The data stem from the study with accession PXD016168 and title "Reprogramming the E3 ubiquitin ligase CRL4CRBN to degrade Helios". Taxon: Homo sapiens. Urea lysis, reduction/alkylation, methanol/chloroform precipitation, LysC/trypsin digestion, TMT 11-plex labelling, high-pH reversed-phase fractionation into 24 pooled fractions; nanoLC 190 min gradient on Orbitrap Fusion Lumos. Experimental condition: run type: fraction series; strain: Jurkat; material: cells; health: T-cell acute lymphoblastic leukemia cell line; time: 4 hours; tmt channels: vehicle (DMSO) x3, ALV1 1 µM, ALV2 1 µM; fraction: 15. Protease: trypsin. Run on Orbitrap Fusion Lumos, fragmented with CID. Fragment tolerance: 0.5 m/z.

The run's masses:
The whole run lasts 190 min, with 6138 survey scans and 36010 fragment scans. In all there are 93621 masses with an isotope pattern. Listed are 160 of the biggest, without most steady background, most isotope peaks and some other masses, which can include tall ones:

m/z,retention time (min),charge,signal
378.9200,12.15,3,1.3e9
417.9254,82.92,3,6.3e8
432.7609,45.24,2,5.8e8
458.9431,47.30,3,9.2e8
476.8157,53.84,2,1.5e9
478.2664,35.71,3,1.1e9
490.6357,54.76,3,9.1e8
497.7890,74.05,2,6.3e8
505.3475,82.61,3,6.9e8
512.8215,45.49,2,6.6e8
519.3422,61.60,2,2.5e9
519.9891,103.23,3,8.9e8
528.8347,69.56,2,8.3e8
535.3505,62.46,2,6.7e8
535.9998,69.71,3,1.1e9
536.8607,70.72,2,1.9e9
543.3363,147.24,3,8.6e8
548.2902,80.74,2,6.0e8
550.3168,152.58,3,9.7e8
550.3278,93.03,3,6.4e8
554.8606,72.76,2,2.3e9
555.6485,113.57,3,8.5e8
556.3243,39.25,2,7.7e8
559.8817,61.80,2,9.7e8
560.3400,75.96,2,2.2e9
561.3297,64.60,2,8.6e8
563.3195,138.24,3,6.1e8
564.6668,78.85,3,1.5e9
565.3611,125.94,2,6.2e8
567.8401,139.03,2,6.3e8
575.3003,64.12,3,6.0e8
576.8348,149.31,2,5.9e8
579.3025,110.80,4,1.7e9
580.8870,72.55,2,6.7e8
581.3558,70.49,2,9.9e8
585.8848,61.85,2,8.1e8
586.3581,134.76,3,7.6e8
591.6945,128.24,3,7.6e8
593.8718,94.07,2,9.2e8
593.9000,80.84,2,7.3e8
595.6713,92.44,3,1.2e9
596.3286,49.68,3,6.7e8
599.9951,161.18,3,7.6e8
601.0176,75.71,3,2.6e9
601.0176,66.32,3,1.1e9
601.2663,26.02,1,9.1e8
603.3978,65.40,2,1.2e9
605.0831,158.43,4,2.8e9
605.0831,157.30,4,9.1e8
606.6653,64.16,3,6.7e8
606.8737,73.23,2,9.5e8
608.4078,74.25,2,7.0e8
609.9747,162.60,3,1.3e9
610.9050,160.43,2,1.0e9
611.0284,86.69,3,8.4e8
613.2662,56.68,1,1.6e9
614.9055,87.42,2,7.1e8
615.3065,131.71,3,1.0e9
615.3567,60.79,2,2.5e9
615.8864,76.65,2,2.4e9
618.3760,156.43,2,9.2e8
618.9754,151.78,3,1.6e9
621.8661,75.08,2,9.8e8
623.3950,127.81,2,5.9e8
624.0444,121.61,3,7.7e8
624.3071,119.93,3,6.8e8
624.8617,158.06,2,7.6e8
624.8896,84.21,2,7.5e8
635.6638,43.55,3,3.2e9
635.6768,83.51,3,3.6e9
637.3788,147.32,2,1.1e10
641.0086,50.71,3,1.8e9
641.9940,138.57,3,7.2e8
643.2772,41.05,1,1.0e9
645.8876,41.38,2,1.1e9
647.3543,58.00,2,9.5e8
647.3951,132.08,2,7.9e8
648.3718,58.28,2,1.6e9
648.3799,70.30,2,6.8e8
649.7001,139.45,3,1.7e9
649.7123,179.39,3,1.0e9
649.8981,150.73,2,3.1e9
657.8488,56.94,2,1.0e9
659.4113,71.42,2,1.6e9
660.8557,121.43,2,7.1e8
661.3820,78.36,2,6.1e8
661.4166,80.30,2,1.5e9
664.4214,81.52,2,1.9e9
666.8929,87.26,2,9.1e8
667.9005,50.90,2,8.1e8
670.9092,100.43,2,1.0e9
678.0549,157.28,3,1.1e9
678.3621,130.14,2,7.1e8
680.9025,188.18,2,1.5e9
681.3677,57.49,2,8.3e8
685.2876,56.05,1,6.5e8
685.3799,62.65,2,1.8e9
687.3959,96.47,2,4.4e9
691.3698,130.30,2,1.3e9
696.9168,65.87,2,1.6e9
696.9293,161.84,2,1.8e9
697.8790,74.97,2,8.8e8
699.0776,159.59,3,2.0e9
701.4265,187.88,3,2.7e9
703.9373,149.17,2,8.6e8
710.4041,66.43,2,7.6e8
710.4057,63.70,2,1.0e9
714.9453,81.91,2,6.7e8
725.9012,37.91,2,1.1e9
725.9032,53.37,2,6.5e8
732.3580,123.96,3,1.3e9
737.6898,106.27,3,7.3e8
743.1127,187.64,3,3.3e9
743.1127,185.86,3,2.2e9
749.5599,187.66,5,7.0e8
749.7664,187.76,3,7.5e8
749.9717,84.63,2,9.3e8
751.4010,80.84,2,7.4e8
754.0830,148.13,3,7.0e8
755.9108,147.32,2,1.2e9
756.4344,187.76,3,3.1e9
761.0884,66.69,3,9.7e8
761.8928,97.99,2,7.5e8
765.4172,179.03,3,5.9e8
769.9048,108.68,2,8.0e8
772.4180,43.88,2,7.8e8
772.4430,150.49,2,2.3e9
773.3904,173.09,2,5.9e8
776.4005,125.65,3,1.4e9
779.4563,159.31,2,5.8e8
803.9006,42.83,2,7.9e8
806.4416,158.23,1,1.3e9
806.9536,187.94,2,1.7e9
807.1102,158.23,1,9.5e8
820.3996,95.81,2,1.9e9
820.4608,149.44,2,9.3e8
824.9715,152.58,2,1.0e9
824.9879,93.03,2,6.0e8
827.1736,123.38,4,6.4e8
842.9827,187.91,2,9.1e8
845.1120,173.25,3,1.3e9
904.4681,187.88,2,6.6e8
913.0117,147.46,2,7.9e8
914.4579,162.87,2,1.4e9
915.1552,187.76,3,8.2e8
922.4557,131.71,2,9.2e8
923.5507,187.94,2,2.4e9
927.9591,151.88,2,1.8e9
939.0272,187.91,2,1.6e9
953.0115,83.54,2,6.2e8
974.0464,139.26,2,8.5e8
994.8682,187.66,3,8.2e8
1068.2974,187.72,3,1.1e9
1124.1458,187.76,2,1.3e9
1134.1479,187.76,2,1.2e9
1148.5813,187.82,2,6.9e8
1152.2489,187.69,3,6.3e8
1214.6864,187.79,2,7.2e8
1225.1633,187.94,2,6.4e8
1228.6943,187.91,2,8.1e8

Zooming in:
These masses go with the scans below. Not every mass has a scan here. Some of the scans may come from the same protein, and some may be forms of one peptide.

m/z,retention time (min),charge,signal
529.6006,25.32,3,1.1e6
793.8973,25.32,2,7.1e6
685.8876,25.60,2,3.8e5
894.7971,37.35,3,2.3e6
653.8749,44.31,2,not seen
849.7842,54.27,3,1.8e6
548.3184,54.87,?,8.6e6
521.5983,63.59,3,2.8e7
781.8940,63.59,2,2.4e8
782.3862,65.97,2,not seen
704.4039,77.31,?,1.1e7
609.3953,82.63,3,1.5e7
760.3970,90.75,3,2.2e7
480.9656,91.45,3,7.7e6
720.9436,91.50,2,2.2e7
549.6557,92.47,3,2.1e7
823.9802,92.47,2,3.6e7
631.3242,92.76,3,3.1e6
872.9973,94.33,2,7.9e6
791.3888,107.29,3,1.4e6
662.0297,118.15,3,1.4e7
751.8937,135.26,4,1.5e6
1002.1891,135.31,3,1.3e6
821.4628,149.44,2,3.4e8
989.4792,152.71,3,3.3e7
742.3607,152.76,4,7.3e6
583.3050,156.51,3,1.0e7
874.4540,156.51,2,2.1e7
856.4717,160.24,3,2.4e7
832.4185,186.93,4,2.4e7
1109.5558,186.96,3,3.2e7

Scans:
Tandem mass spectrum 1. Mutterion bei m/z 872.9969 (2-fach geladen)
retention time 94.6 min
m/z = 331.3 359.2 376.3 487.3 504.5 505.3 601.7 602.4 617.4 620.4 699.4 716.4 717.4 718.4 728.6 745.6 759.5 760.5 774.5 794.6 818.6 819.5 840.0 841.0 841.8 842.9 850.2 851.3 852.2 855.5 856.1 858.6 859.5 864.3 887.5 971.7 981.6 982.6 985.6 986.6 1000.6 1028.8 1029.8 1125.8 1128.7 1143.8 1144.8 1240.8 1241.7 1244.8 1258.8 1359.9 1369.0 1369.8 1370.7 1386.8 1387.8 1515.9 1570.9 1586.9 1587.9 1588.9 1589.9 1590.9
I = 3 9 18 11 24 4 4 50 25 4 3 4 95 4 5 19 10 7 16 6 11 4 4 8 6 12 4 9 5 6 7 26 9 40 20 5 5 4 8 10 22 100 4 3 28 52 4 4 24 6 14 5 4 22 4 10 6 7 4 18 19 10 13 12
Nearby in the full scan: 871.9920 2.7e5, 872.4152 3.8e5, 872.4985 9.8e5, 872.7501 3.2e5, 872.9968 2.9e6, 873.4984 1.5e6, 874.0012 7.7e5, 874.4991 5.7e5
Identified fragments: 331.3: a1; 359.2: b1; 376.3: y1; 487.3: b2; 504.5: y2; 505.3: y2 isotope; 602.4: b3; 617.4: y3; 699.4: b4-H2O; 717.4: b4; 718.4: b4 isotope; 728.6: y4-NH3; 745.6: y4; 774.5: b5; 858.6: y5; 859.5: y5 isotope; 864.3: parent-H2O++; 887.5: b6; 971.7: y6; 1000.6: b7; 1028.8: y7; 1029.8: y7 isotope; 1125.8: y8-H2O; 1128.7: b8; 1143.8: y8; 1144.8: y8 isotope; 1240.8: y9-H2O; 1241.7: b9; 1258.8: y9; 1369.8: b10; 1370.7: b10 isotope; 1386.8: y10; 1387.8: y10 isotope
Suggested sequence: [TMT6plex]-EQDDGILQIQK[TMT6plex] - 99%
Source protein: Myotubularin-related protein 12 (MTMR12, Q9C0I1)

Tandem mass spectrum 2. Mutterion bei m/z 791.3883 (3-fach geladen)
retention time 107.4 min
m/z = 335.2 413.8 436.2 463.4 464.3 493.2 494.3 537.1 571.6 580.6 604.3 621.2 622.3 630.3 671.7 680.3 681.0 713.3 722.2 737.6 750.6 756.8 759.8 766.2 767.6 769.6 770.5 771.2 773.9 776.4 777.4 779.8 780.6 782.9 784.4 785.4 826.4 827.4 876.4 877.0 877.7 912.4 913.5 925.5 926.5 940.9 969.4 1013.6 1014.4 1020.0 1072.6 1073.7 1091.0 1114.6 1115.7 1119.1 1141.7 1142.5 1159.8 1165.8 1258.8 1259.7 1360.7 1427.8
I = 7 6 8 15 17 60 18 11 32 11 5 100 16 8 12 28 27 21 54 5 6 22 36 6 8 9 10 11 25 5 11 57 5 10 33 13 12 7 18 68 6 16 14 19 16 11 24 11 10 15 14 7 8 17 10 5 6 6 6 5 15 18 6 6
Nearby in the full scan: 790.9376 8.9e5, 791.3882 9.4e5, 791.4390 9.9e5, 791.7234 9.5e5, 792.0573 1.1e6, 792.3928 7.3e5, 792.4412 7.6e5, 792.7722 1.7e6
Identified fragments: 335.2: y2; 413.8: b6++; 436.2: y3; 463.4: b7++; 493.2: y4; 494.3: y4 isotope; 571.6: b9-H2O++; 580.6: b9++; 604.3: y5-NH3; 621.2: y5; 622.3: y5 isotope; 630.3: b10++; 680.3: b11++; 722.2: b12-H2O++; 773.9: y13++; 784.4: y6; 785.4: y6 isotope; 826.4: b6; 827.4: b6 isotope; 876.4: b14++; 912.4: y7; 925.5: b7; 940.9: b15++; 969.4: b16++; 1013.6: y8; 1072.6: b8; 1073.7: b8 isotope; 1114.6: y9; 1115.7: y9 isotope; 1141.7: b9-H2O; 1159.8: b9; 1258.8: b10
Suggested sequence: [TMT6plex]-NGPNDVVFSVTTQYQGTC[Carbamidomethyl]R - 99%
Source protein: Phosphatidate phosphatase LPIN1 (LPIN1, Q14693)

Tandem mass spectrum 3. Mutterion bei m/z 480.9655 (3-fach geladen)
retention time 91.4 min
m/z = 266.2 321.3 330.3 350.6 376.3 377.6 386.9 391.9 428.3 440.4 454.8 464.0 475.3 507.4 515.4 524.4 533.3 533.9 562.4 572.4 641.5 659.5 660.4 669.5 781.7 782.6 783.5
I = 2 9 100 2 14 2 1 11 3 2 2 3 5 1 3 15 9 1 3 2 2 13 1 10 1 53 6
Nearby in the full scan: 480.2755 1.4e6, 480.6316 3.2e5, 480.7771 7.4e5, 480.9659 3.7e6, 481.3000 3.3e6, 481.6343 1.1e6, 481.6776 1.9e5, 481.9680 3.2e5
Identified fragments: 330.3: y4++; 376.3: y1; 391.9: b6++; 440.4: b7++; 464.0: y7++; 475.3: y2; 515.4: b3; 524.4: b9-H2O++; 533.3: b9++; 562.4: y3; 641.5: y4-H2O; 659.5: y4; 660.4: y4 isotope; 669.5: b5; 782.6: b6; 783.5: b6 isotope
Suggested sequence: [TMT6plex]-AVDPGLPSVK[TMT6plex] - 99%
Source protein: Methyl-CpG-binding domain protein 1 (MBD1, Q9UIS9)

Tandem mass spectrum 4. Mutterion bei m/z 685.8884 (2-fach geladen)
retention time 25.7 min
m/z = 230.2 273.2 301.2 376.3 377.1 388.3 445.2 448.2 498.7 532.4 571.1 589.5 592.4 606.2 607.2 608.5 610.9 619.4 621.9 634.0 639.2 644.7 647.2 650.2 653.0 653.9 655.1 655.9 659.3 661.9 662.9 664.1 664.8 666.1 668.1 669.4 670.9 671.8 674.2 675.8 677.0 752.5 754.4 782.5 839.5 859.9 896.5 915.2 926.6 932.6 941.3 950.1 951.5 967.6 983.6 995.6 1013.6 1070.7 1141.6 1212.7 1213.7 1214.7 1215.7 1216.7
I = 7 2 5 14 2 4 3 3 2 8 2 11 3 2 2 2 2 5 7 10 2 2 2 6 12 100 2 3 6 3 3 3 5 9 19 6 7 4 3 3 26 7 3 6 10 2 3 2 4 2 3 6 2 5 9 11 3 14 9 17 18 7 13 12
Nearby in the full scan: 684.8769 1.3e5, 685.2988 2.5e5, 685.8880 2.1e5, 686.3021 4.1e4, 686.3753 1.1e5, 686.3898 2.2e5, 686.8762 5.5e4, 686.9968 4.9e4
Identified fragments: 273.2: a1; 301.2: b1; 376.3: y1; 388.3: b2; 445.2: b3; 589.5: y4; 619.4: b5; 677.0: parent-H2O++; 752.5: y5; 782.5: b6; 839.5: y6 or b7; 896.5: b8; 926.6: y7; 967.6: a9; 983.6: y8; 995.6: b9; 1070.7: y9
Suggested sequence: [TMT6plex]-ASGSSYGGVK[TMT6plex] - 99%
Source protein: Fidgetin-like protein 1 (FIGNL1, Q6PIW4)

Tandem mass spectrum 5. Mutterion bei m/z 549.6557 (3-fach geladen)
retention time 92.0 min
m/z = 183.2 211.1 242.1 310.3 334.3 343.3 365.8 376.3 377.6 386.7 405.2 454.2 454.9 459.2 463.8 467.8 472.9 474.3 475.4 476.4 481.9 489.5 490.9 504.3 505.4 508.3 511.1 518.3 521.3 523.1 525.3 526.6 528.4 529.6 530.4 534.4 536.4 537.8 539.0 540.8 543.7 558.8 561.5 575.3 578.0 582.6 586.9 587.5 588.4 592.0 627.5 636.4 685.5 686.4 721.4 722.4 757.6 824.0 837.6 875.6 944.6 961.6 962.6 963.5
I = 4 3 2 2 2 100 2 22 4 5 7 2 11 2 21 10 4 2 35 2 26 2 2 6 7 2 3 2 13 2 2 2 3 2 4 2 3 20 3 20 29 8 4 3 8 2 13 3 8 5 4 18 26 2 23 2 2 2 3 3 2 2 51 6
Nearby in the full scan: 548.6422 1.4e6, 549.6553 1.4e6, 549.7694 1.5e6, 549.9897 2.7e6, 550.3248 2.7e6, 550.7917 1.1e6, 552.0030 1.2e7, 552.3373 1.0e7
Identified fragments: 343.3: y4++; 376.3: y1; 386.7: y5++; 454.9: y7-H2O++; 463.8: y7++; 475.4: y2; 476.4: y2 isotope; 481.9: b7++; 521.3: b8-H2O++; 528.4: y8++; 530.4: b8++; 543.7: parent-H2O+++; 578.0: b9-H2O++; 586.9: b9++; 588.4: y3; 627.5: b10-H2O++; 636.4: b10++; 685.5: y4; 686.4: y4 isotope; 721.4: b4; 722.4: b4 isotope; 875.6: b6; 962.6: b7; 963.5: b7 isotope
Suggested sequence: [TMT6plex]-TFNEPGSPIVK[TMT6plex] - 99%
Source protein: PH-interacting protein (PHIP, Q8WWQ0)

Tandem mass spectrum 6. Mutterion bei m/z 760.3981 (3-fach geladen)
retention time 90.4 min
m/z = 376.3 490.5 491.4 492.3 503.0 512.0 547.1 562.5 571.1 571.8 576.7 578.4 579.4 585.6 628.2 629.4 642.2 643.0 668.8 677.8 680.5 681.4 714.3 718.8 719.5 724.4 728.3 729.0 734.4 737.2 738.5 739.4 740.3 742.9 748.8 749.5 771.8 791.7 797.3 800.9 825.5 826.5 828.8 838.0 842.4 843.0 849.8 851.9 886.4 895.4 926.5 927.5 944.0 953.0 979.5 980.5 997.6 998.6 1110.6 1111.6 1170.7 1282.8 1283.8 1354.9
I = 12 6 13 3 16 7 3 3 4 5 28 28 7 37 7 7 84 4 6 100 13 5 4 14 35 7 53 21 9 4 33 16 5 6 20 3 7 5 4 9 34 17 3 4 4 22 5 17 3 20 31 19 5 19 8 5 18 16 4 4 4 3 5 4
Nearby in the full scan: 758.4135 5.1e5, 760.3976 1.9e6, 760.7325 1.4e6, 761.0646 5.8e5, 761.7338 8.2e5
Identified fragments: 376.3: y1; 491.4: y2; 492.3: y2 isotope; 503.0: b8-H2O++; 512.0: b8++; 576.7: b9-H2O++; 578.4: y3; 579.4: y3 isotope; 585.6: b9++; 642.2: b10++; 677.8: b11++; 680.5: b4; 681.4: b4 isotope; 728.3: b12++; 738.5: y4; 739.4: y4 isotope; 749.5: a5; 800.9: y13++; 825.5: y5; 826.5: y5 isotope; 851.9: b14++; 895.4: b15++; 926.5: y6; 927.5: y6 isotope; 979.5: y7-H2O; 997.6: y7; 1110.6: y8; 1282.8: b10
Suggested sequence: [TMT6plex]-VHVDPSGTFLATSC[Carbamidomethyl]SDK[TMT6plex] - 99%
Source protein: WD repeat-containing protein 62 (WDR62, O43379)

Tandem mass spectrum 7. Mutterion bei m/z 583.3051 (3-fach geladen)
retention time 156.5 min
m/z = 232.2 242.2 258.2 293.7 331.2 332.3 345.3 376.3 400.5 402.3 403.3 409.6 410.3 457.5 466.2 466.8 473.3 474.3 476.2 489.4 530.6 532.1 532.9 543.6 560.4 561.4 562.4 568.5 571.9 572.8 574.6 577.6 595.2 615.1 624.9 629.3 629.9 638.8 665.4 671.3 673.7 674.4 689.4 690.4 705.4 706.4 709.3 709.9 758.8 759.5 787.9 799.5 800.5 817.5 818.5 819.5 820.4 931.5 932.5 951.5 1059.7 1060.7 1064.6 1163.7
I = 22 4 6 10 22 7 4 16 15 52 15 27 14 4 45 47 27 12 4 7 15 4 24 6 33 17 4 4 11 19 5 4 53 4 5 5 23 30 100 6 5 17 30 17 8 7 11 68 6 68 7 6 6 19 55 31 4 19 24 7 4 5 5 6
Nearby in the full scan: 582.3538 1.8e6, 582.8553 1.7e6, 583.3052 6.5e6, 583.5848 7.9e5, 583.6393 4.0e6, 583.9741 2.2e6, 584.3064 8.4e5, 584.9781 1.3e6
Identified fragments: 232.2: y2; 331.2: y3; 345.3: y7++; 400.5: y8-H2O++; 402.3: y4; 403.3: y4 isotope; 409.6: y8++; 466.2: y9++; 473.3: y5; 474.3: y5 isotope; 530.6: b6++; 560.4: y6; 595.2: b7++; 638.8: b8++; 689.4: y7; 690.4: y7 isotope; 705.4: b3; 709.3: b10++; 758.8: b11++; 799.5: y8-H2O; 817.5: y8; 818.5: b4; 819.5: b4 isotope; 931.5: b5; 1059.7: b6
Suggested sequence: [TMT6plex]-WC[Carbamidomethyl]ELLQESAAVGR - 99%
Source protein: Syntaxin-10 (STX10, O60499)

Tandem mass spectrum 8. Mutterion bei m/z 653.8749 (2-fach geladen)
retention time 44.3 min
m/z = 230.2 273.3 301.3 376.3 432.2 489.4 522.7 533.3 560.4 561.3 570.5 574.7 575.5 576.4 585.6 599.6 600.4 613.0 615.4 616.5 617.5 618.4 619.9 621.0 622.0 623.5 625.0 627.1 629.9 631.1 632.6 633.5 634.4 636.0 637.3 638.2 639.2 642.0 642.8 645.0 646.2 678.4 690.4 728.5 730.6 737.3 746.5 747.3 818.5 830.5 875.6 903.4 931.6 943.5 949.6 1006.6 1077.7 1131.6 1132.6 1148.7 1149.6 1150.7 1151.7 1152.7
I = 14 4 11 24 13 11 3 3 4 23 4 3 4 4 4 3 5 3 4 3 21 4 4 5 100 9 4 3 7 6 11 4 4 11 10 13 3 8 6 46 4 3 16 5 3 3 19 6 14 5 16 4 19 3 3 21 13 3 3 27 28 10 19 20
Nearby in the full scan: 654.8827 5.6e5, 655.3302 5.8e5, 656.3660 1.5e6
Identified fragments: 273.3: a1; 301.3: b1; 376.3: y1; 432.2: b2; 489.4: y2; 533.3: a3; 561.3: b3; 600.4: y3-NH3; 617.5: y3; 618.4: y3 isotope; 645.0: parent-H2O++; 690.4: b4; 728.5: y4-H2O; 746.5: y4; 747.3: y4 isotope; 818.5: b5; 875.6: y5; 931.6: b6; 1006.6: y6
Suggested sequence: [TMT6plex]-AMEEQLK[TMT6plex] - 99%
Source protein: E3 ubiquitin-protein ligase RNF168 (RNF168, Q8IYW5)

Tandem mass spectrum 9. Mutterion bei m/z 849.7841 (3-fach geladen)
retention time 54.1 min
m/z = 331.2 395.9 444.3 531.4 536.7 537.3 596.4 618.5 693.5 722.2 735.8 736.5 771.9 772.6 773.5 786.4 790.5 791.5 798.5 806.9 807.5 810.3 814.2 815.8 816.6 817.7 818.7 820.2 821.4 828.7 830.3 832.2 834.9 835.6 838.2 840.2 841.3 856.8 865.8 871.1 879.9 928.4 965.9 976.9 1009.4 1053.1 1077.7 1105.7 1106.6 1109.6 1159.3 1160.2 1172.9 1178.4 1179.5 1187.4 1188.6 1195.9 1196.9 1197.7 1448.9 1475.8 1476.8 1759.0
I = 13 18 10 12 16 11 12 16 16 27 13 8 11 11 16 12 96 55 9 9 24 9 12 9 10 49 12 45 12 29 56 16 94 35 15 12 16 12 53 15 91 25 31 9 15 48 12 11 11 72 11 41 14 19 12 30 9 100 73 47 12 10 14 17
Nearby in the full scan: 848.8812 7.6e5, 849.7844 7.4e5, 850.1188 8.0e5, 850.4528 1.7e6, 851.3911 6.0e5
Identified fragments: no assignments
Suggested sequence: none found

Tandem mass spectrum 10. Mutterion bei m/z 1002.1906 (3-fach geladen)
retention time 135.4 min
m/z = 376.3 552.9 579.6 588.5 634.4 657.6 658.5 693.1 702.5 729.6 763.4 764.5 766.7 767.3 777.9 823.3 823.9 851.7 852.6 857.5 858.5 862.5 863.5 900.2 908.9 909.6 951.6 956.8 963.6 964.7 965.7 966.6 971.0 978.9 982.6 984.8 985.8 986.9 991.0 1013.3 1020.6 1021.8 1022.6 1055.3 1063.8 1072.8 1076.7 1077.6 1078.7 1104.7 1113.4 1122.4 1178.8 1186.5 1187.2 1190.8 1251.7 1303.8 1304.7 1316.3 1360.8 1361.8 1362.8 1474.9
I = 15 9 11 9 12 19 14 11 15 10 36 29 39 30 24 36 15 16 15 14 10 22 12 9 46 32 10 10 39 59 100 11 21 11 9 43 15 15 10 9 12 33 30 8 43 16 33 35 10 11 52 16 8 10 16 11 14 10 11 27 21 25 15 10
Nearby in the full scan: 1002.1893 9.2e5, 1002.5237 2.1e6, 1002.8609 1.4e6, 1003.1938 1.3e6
Identified fragments: 376.3: y1; 579.6: b8++; 634.4: y3; 763.4: y4; 766.7: b12++; 823.3: b13++; 851.7: b14++; 857.5: b6; 858.5: b6 isotope; 862.5: y5; 863.5: y5 isotope; 908.9: b15++; 963.6: y6; 1020.6: b7; 1021.8: b17++; 1076.7: y7; 1303.8: y9; 1360.8: y10
Suggested sequence: [TMT6plex]-SSEPVQYHSSAELGNLLTVEEEK[TMT6plex] - 99%
Source protein: Ral GTPase-activating protein subunit alpha-2 (RALGAPA2, Q2PPJ7)

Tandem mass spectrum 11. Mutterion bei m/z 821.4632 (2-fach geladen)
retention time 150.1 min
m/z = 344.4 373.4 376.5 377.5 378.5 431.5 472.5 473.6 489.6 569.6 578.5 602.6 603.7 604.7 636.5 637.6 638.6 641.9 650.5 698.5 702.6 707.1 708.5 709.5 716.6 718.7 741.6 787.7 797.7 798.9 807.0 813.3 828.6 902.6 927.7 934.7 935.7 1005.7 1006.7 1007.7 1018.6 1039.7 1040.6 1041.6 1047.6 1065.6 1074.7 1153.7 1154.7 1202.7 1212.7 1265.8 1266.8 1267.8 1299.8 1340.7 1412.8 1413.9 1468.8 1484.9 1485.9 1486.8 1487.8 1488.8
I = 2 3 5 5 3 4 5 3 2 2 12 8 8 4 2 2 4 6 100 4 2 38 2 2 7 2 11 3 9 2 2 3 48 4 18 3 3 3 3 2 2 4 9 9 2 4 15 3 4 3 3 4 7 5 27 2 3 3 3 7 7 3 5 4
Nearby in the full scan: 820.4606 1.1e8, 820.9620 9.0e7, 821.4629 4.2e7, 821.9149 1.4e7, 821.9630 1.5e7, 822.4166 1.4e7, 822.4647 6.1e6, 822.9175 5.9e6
Identified fragments: no assignments
Suggested sequence: unassigned

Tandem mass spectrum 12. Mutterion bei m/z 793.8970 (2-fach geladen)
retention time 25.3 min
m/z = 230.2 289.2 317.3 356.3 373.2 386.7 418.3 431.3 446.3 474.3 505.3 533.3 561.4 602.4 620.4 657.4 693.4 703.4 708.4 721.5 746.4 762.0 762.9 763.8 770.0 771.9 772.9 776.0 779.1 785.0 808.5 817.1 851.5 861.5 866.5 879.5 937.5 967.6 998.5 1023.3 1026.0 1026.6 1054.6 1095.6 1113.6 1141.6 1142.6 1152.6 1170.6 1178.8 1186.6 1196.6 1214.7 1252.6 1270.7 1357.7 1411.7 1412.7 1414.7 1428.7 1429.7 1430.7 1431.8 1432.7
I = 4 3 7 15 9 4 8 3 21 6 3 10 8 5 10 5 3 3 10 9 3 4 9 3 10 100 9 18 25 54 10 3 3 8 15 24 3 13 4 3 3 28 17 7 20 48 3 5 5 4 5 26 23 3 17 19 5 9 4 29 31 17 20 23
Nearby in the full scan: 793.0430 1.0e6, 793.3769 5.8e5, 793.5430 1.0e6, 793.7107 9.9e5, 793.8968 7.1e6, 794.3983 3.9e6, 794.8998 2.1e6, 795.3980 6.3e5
Identified fragments: 289.2: a1; 317.3: b1; 356.3: y3-NH3; 373.2: y3; 418.3: a2; 446.3: b2; 474.3: y4; 505.3: a3; 533.3: b3; 561.4: y5; 602.4: b4-H2O; 620.4: b4; 693.4: a5; 703.4: b5-H2O; 708.4: y6; 721.5: b5; 785.0: parent-H2O++; 808.5: b6; 851.5: a7; 861.5: b7-H2O; 866.5: y8; 879.5: b7; 967.6: y9; 998.5: a8; 1026.6: b8; 1054.6: y10; 1095.6: b9-H2O; 1113.6: b9; 1141.6: y11; 1142.6: y11 isotope; 1186.6: a10; 1196.6: b10-H2O; 1214.7: b10; 1252.6: y12-H2O; 1270.7: y12; 1412.7: b12
Suggested sequence: [TMT6plex]-SESSTSAFSTPTR - 99%
Source protein: PH-interacting protein (PHIP, Q8WWQ0)

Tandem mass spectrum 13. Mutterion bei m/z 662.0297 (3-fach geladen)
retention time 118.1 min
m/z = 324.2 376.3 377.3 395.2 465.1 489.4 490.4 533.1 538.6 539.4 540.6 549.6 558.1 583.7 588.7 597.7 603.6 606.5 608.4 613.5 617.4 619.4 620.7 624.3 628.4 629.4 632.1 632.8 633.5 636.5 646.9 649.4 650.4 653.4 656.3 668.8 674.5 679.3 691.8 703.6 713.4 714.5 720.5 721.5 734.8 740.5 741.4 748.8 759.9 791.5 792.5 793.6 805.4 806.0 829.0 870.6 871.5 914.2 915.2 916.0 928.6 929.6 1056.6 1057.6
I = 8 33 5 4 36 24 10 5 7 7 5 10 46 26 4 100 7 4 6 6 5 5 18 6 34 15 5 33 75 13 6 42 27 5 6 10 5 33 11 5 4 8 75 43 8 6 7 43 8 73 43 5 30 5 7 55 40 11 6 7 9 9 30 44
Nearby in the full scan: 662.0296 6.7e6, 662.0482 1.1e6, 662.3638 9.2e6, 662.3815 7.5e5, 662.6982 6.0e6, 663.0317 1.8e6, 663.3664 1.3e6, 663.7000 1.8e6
Identified fragments: 376.3: y1; 377.3: y1 isotope; 465.1: y6++; 489.4: y2; 490.4: y2 isotope; 558.1: y7++; 597.7: b8++; 628.4: b4; 629.4: b4 isotope; 632.8: b9++; 649.4: y3; 668.8: b10++; 679.3: y9++; 720.5: y4; 721.5: y4 isotope; 741.4: b5; 748.8: b11++; 791.5: y5; 792.5: y5 isotope; 805.4: b12++; 870.6: b6; 928.6: y6; 1056.6: b7
Suggested sequence: [TMT6plex]-VSPDLEWHAAC[Carbamidomethyl]LK[TMT6plex] - 99%
Source protein: Insulin gene enhancer protein ISL-1 (ISL1, P61371) (or a close relative)

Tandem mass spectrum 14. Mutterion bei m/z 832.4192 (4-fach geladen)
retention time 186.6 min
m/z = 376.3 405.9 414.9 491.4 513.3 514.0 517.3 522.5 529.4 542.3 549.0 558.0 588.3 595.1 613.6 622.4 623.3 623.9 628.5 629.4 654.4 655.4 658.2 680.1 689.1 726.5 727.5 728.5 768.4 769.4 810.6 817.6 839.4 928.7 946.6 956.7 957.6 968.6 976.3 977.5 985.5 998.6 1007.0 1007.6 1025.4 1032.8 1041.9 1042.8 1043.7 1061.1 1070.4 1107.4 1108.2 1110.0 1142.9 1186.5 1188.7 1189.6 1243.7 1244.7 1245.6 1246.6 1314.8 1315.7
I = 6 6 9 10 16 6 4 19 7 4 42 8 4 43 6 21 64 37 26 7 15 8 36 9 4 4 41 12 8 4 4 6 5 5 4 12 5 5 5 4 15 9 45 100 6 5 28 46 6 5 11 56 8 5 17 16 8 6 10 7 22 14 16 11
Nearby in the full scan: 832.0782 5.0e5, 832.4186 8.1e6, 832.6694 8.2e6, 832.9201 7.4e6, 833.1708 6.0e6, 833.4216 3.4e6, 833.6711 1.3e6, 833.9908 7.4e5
Identified fragments: 376.3: y1; 414.9: b6++; 491.4: y2; 522.5: b8++; 529.4: b3; 558.0: b9++; 595.1: y7++; 622.4: b10++; 623.3: y8++; 628.5: b4; 629.4: b4 isotope; 654.4: y3; 655.4: y3 isotope; 658.2: b11++; 680.1: y9++; 727.5: b5; 728.5: b5 isotope; 810.6: b6-H2O; 817.6: y4; 956.7: b7; 957.6: b7 isotope; 985.5: b17++; 1007.0: y15++; 1041.9: b18++; 1042.8: y16++; 1061.1: b19-H2O++; 1070.4: b19++; 1107.4: y17++; 1142.9: y18++; 1186.5: y19++; 1188.7: y7; 1189.6: y7 isotope; 1243.7: b10; 1244.7: b10 isotope; 1245.6: y8; 1246.6: y8 isotope; 1314.8: b11; 1315.7: b11 isotope
Suggested sequence: [TMT6plex]-DLAVVTQSAEAPAEEDLLGPNC[Carbamidomethyl]YYDK[TMT6plex] - 99%
Source protein: Protein LSM14 homolog B (LSM14B, Q9BX40)

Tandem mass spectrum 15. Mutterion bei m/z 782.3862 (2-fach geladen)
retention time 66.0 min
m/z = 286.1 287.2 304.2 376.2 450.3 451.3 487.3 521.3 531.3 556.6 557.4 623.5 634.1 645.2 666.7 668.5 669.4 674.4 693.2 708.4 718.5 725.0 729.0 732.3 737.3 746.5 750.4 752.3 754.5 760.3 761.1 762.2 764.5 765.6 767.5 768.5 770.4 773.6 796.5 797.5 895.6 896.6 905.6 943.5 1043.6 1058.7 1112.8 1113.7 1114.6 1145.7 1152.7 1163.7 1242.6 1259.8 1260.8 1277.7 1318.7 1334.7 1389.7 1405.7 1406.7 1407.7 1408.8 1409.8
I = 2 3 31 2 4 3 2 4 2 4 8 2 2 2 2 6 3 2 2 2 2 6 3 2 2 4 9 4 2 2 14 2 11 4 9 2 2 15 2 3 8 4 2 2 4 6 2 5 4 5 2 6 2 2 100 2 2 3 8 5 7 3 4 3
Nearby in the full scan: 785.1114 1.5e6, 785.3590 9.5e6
Identified fragments: 304.2: y2; 450.3: b2; 521.3: b3; 668.5: b4; 750.4: b5-NH3; 767.5: b5; 768.5: b5 isotope; 773.6: parent-H2O++; 797.5: y6; 895.6: b6; 1043.6: y8; 1058.7: b7; 1145.7: b8; 1242.6: b9-H2O; 1260.8: b9; 1277.7: y10; 1389.7: b10
Suggested sequence: [TMT6plex]-GYAFVQYSN[Deamidated]ER - 99%
Source protein: RNA-binding protein Raly (RALY, Q9UKM9)

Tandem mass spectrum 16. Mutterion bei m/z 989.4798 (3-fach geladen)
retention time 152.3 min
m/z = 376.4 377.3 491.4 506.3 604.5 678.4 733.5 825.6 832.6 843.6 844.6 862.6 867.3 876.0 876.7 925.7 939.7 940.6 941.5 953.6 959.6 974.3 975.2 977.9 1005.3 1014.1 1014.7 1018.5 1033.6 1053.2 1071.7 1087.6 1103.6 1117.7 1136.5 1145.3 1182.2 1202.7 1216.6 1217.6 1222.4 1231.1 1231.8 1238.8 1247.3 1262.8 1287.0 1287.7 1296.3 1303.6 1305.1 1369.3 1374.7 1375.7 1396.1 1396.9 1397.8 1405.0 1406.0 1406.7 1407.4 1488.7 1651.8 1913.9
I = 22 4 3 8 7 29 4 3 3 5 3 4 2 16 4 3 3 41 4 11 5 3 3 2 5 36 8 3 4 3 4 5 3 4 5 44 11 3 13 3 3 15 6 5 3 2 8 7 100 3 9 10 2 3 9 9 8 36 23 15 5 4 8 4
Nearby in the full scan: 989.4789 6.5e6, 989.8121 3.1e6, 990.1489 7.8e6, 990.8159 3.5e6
Identified fragments: 376.4: y1; 491.4: y2; 506.3: b2; 604.5: y3; 678.4: b4; 733.5: y4; 825.6: b5; 832.6: y12++; 862.6: y5; 876.0: y13++; 940.6: y14++ or b6; 1014.1: y15++; 1018.5: y6; 1053.2: b16++; 1071.7: y16++; 1087.6: b7; 1117.7: b17++; 1145.3: y17++; 1182.2: b18++; 1202.7: y18++; 1216.6: b8; 1217.6: b8 isotope; 1231.1: y19++; 1238.8: b19++; 1262.8: y8-NH3; 1303.6: b9; 1374.7: b10; 1488.7: b11
Suggested sequence: [TMT6plex]-FEGDFDFESANAQFNREELDK[TMT6plex] - 99%
Source protein: Protein LSM14 homolog B (LSM14B, Q9BX40)

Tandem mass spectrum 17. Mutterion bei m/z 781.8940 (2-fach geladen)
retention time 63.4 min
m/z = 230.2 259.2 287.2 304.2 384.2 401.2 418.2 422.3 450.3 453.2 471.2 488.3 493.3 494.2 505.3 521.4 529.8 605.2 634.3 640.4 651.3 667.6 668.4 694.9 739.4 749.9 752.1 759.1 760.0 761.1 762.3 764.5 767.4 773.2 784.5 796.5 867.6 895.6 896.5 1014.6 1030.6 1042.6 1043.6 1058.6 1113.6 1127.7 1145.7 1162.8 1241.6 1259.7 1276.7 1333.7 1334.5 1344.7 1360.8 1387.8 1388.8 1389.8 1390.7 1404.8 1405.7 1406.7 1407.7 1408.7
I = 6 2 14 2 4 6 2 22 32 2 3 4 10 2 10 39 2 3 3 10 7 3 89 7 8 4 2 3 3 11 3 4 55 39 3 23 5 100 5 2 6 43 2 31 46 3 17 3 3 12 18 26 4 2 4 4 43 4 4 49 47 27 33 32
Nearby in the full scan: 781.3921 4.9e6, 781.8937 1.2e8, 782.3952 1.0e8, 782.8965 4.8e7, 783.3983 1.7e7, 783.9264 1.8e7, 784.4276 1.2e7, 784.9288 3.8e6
Compared with scan 15, this peptide measures about 0.98 Da lighter. Shared peaks include that scan's b2, b3, b5, b7, b8 and y2.
Identified fragments: 259.2: a1; 287.2: b1 or y2-NH3; 304.2: y2; 401.2: y3-NH3; 418.2: y3; 422.3: a2; 450.3: b2; 488.3: y4-NH3; 493.3: a3; 505.3: y4; 521.4: b3; 640.4: a4; 651.3: y5-NH3; 668.4: y5 or b4; 739.4: a5; 767.4: b5; 773.2: parent-H2O++; 796.5: y6; 867.6: a6; 895.6: y7 or b6; 1030.6: a7; 1042.6: y8; 1043.6: y8 isotope; 1058.6: b7; 1113.6: y9; 1127.7: b8-H2O; 1145.7: b8; 1241.6: b9-H2O; 1259.7: b9; 1276.7: y10; 1360.8: a10; 1388.8: b10; 1389.8: b10 isotope
Suggested sequence: [TMT6plex]-GYAFVQYSNER - 99%
Source protein: RNA-binding protein Raly (RALY, Q9UKM9)

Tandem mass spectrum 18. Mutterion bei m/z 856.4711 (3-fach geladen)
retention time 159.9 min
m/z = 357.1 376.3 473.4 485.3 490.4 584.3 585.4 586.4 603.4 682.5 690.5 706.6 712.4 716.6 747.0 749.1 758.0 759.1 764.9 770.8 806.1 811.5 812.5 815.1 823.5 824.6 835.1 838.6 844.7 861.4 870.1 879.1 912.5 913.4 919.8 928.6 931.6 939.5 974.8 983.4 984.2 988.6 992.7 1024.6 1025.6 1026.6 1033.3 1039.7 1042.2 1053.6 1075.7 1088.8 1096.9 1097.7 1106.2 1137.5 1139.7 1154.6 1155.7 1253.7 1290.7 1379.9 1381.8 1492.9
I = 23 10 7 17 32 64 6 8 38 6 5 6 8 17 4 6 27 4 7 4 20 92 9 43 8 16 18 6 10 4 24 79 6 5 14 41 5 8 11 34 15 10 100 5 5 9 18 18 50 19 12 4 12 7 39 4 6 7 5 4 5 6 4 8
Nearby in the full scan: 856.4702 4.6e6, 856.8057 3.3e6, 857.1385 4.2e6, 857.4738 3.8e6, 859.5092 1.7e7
Identified fragments: 357.1: b3; 376.3: y1; 473.4: y2-NH3; 485.3: b4; 490.4: y2; 584.3: b5; 586.4: y3-NH3; 603.4: y3; 690.5: b13++; 712.4: b6; 716.6: y4; 747.0: b14++; 749.1: y13-H2O++; 758.0: y13++; 806.1: y14-H2O++; 811.5: b7; 812.5: b7 isotope; 815.1: y14++; 844.7: y5; 870.1: y15-H2O++; 879.1: y15++; 919.8: y16-H2O++; 928.6: y16++; 931.6: y6; 939.5: b8; 983.4: b19++; 988.6: y7; 992.7: y17++; 1025.6: a9; 1033.3: y18-H2O++; 1039.7: b20++; 1042.2: y18++; 1053.6: b9; 1075.7: y8; 1096.9: b21++; 1106.2: y19++; 1290.7: b12-H2O; 1379.9: b13; 1492.9: b14
Suggested sequence: [Acetyl]-SQVQVQVQNPSAALSGSQILNK[TMT6plex] - 99%
Source protein: Double-stranded RNA-binding protein Staufen homolog 1 (STAU1, O95793)

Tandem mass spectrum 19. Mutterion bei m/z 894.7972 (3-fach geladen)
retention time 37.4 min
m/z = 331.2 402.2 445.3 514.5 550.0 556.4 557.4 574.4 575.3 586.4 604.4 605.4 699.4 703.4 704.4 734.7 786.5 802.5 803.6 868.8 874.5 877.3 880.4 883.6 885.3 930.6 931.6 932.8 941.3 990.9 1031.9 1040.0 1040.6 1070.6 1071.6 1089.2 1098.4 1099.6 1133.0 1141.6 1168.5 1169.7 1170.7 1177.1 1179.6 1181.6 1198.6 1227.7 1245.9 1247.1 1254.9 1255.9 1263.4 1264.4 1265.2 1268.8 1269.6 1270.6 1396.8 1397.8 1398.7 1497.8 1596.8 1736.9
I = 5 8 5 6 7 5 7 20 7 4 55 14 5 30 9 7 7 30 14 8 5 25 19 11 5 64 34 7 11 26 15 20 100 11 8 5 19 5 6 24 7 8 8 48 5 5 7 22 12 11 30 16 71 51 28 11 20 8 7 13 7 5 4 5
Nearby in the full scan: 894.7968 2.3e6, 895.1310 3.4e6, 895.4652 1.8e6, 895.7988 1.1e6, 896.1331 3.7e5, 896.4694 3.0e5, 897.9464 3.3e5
Identified fragments: 445.3: y3; 514.5: b8++; 550.0: b9++; 556.4: y4-H2O; 557.4: y4-NH3; 574.4: y4; 575.3: y4 isotope; 586.4: b4-H2O; 604.4: b4; 605.4: b4 isotope; 703.4: b5; 704.4: b5 isotope; 734.7: b13++; 786.5: y6-NH3; 802.5: b6; 877.3: y16++; 930.6: b7; 931.6: b7 isotope; 941.3: y17++; 990.9: y18++; 1040.0: y19++; 1070.6: a9 or y9-NH3; 1169.7: b10; 1198.6: y10-NH3; 1245.9: b22-H2O++; 1254.9: b22++; 1268.8: b11; 1269.6: y11-NH3; 1270.6: y11-NH3 isotope; 1396.8: b12
Suggested sequence: [TMT6plex]-TASDVVQPAAVQAQGQVNDENRR - 99%
Source protein: Protein LSM14 homolog B (LSM14B, Q9BX40)

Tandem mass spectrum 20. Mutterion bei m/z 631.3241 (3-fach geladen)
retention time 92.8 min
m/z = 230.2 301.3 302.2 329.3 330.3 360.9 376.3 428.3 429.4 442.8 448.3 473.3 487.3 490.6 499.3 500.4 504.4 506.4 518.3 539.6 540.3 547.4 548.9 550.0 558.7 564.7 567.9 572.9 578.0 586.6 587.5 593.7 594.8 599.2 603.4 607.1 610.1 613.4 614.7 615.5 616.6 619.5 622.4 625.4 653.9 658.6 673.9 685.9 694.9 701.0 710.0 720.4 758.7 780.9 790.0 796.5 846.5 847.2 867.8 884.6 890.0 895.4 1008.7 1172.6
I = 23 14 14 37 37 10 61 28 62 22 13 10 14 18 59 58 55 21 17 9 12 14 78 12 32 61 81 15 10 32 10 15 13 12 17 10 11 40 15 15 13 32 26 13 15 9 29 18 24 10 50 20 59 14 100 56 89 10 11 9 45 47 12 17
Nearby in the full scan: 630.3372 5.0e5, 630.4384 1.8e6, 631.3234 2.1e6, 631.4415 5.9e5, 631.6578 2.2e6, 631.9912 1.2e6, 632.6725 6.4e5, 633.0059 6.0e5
Identified fragments: 360.9: y4++; 376.3: y1; 428.3: b7++; 487.3: y2-NH3; 504.4: y2; 564.7: y12+++; 567.9: y8++; 578.0: b10-H2O++; 586.6: b10++; 603.4: b5-H2O; 625.4: parent-H2O+++; 685.9: b12-H2O++; 694.9: b12++; 701.0: y10-H2O++; 710.0: y10++; 720.4: y4; 758.7: b13++ or b6; 790.0: y11++; 846.5: y12++; 890.0: y13++; 1172.6: b10
Suggested sequence: LSLC[Carbamidomethyl]FHPPGYSEQK[TMT6plex] - 99%
Source protein: Guanine nucleotide-binding protein-like 1 (GNL1, P36915)

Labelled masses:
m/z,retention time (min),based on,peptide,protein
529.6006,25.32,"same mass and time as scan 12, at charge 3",[TMT6plex]-SESSTSAFSTPTR,PHIP
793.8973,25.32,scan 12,[TMT6plex]-SESSTSAFSTPTR,PHIP
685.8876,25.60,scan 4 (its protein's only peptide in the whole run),[TMT6plex]-ASGSSYGGVK[TMT6plex],FIGNL1 (rests on one peptide)
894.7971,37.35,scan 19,[TMT6plex]-TASDVVQPAAVQAQGQVNDENRR,LSM14B
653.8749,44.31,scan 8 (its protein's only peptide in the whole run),[TMT6plex]-AMEEQLK[TMT6plex],RNF168 (rests on one peptide)
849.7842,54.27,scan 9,no label,-
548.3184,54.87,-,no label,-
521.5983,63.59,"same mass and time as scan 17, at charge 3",[TMT6plex]-GYAFVQYSNER,RALY
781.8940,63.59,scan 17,[TMT6plex]-GYAFVQYSNER,RALY
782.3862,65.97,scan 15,[TMT6plex]-GYAFVQYSN[Deamidated]ER,RALY
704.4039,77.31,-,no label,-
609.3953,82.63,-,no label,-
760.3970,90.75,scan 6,[TMT6plex]-VHVDPSGTFLATSC[Carbamidomethyl]SDK[TMT6plex],WDR62
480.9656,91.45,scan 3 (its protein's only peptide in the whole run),[TMT6plex]-AVDPGLPSVK[TMT6plex],MBD1 (rests on one peptide)
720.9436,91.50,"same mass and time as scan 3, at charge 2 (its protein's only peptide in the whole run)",[TMT6plex]-AVDPGLPSVK[TMT6plex],MBD1 (rests on one peptide)
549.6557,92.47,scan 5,[TMT6plex]-TFNEPGSPIVK[TMT6plex],PHIP
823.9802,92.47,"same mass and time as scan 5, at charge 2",[TMT6plex]-TFNEPGSPIVK[TMT6plex],PHIP
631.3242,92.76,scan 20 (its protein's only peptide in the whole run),LSLC[Carbamidomethyl]FHPPGYSEQK[TMT6plex],GNL1 (rests on one peptide)
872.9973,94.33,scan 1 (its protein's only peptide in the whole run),[TMT6plex]-EQDDGILQIQK[TMT6plex],MTMR12 (rests on one peptide)
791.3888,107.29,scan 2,[TMT6plex]-NGPNDVVFSVTTQYQGTC[Carbamidomethyl]R,LPIN1
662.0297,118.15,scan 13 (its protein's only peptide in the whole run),[TMT6plex]-VSPDLEWHAAC[Carbamidomethyl]LK[TMT6plex],ISL1 (or a close relative) (rests on one peptide)
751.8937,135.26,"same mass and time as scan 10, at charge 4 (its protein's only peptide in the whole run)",[TMT6plex]-SSEPVQYHSSAELGNLLTVEEEK[TMT6plex],RALGAPA2 (rests on one peptide)
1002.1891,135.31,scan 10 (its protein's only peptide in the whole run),[TMT6plex]-SSEPVQYHSSAELGNLLTVEEEK[TMT6plex],RALGAPA2 (rests on one peptide)
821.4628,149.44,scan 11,no label,-
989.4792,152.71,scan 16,[TMT6plex]-FEGDFDFESANAQFNREELDK[TMT6plex],LSM14B
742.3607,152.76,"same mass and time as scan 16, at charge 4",[TMT6plex]-FEGDFDFESANAQFNREELDK[TMT6plex],LSM14B
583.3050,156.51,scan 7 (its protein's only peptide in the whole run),[TMT6plex]-WC[Carbamidomethyl]ELLQESAAVGR,STX10 (rests on one peptide)
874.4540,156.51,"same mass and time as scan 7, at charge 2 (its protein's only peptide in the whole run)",[TMT6plex]-WC[Carbamidomethyl]ELLQESAAVGR,STX10 (rests on one peptide)
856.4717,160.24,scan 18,[Acetyl]-SQVQVQVQNPSAALSGSQILNK[TMT6plex],STAU1
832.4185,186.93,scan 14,[TMT6plex]-DLAVVTQSAEAPAEEDLLGPNC[Carbamidomethyl]YYDK[TMT6plex],LSM14B
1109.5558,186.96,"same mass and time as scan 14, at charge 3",[TMT6plex]-DLAVVTQSAEAPAEEDLLGPNC[Carbamidomethyl]YYDK[TMT6plex],LSM14B

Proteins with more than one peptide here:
- Scans 5 and 12: 2 peptides of PH-interacting protein (PHIP, Q8WWQ0). These scans cover residues 1237-1247 and 1471-1483 of its 1821 residues.
- Scans 14, 16 and 19: 3 peptides of Protein LSM14 homolog B (LSM14B, Q9BX40). These scans cover residues 196-218, 249-269 and 289-314 of its 385 residues.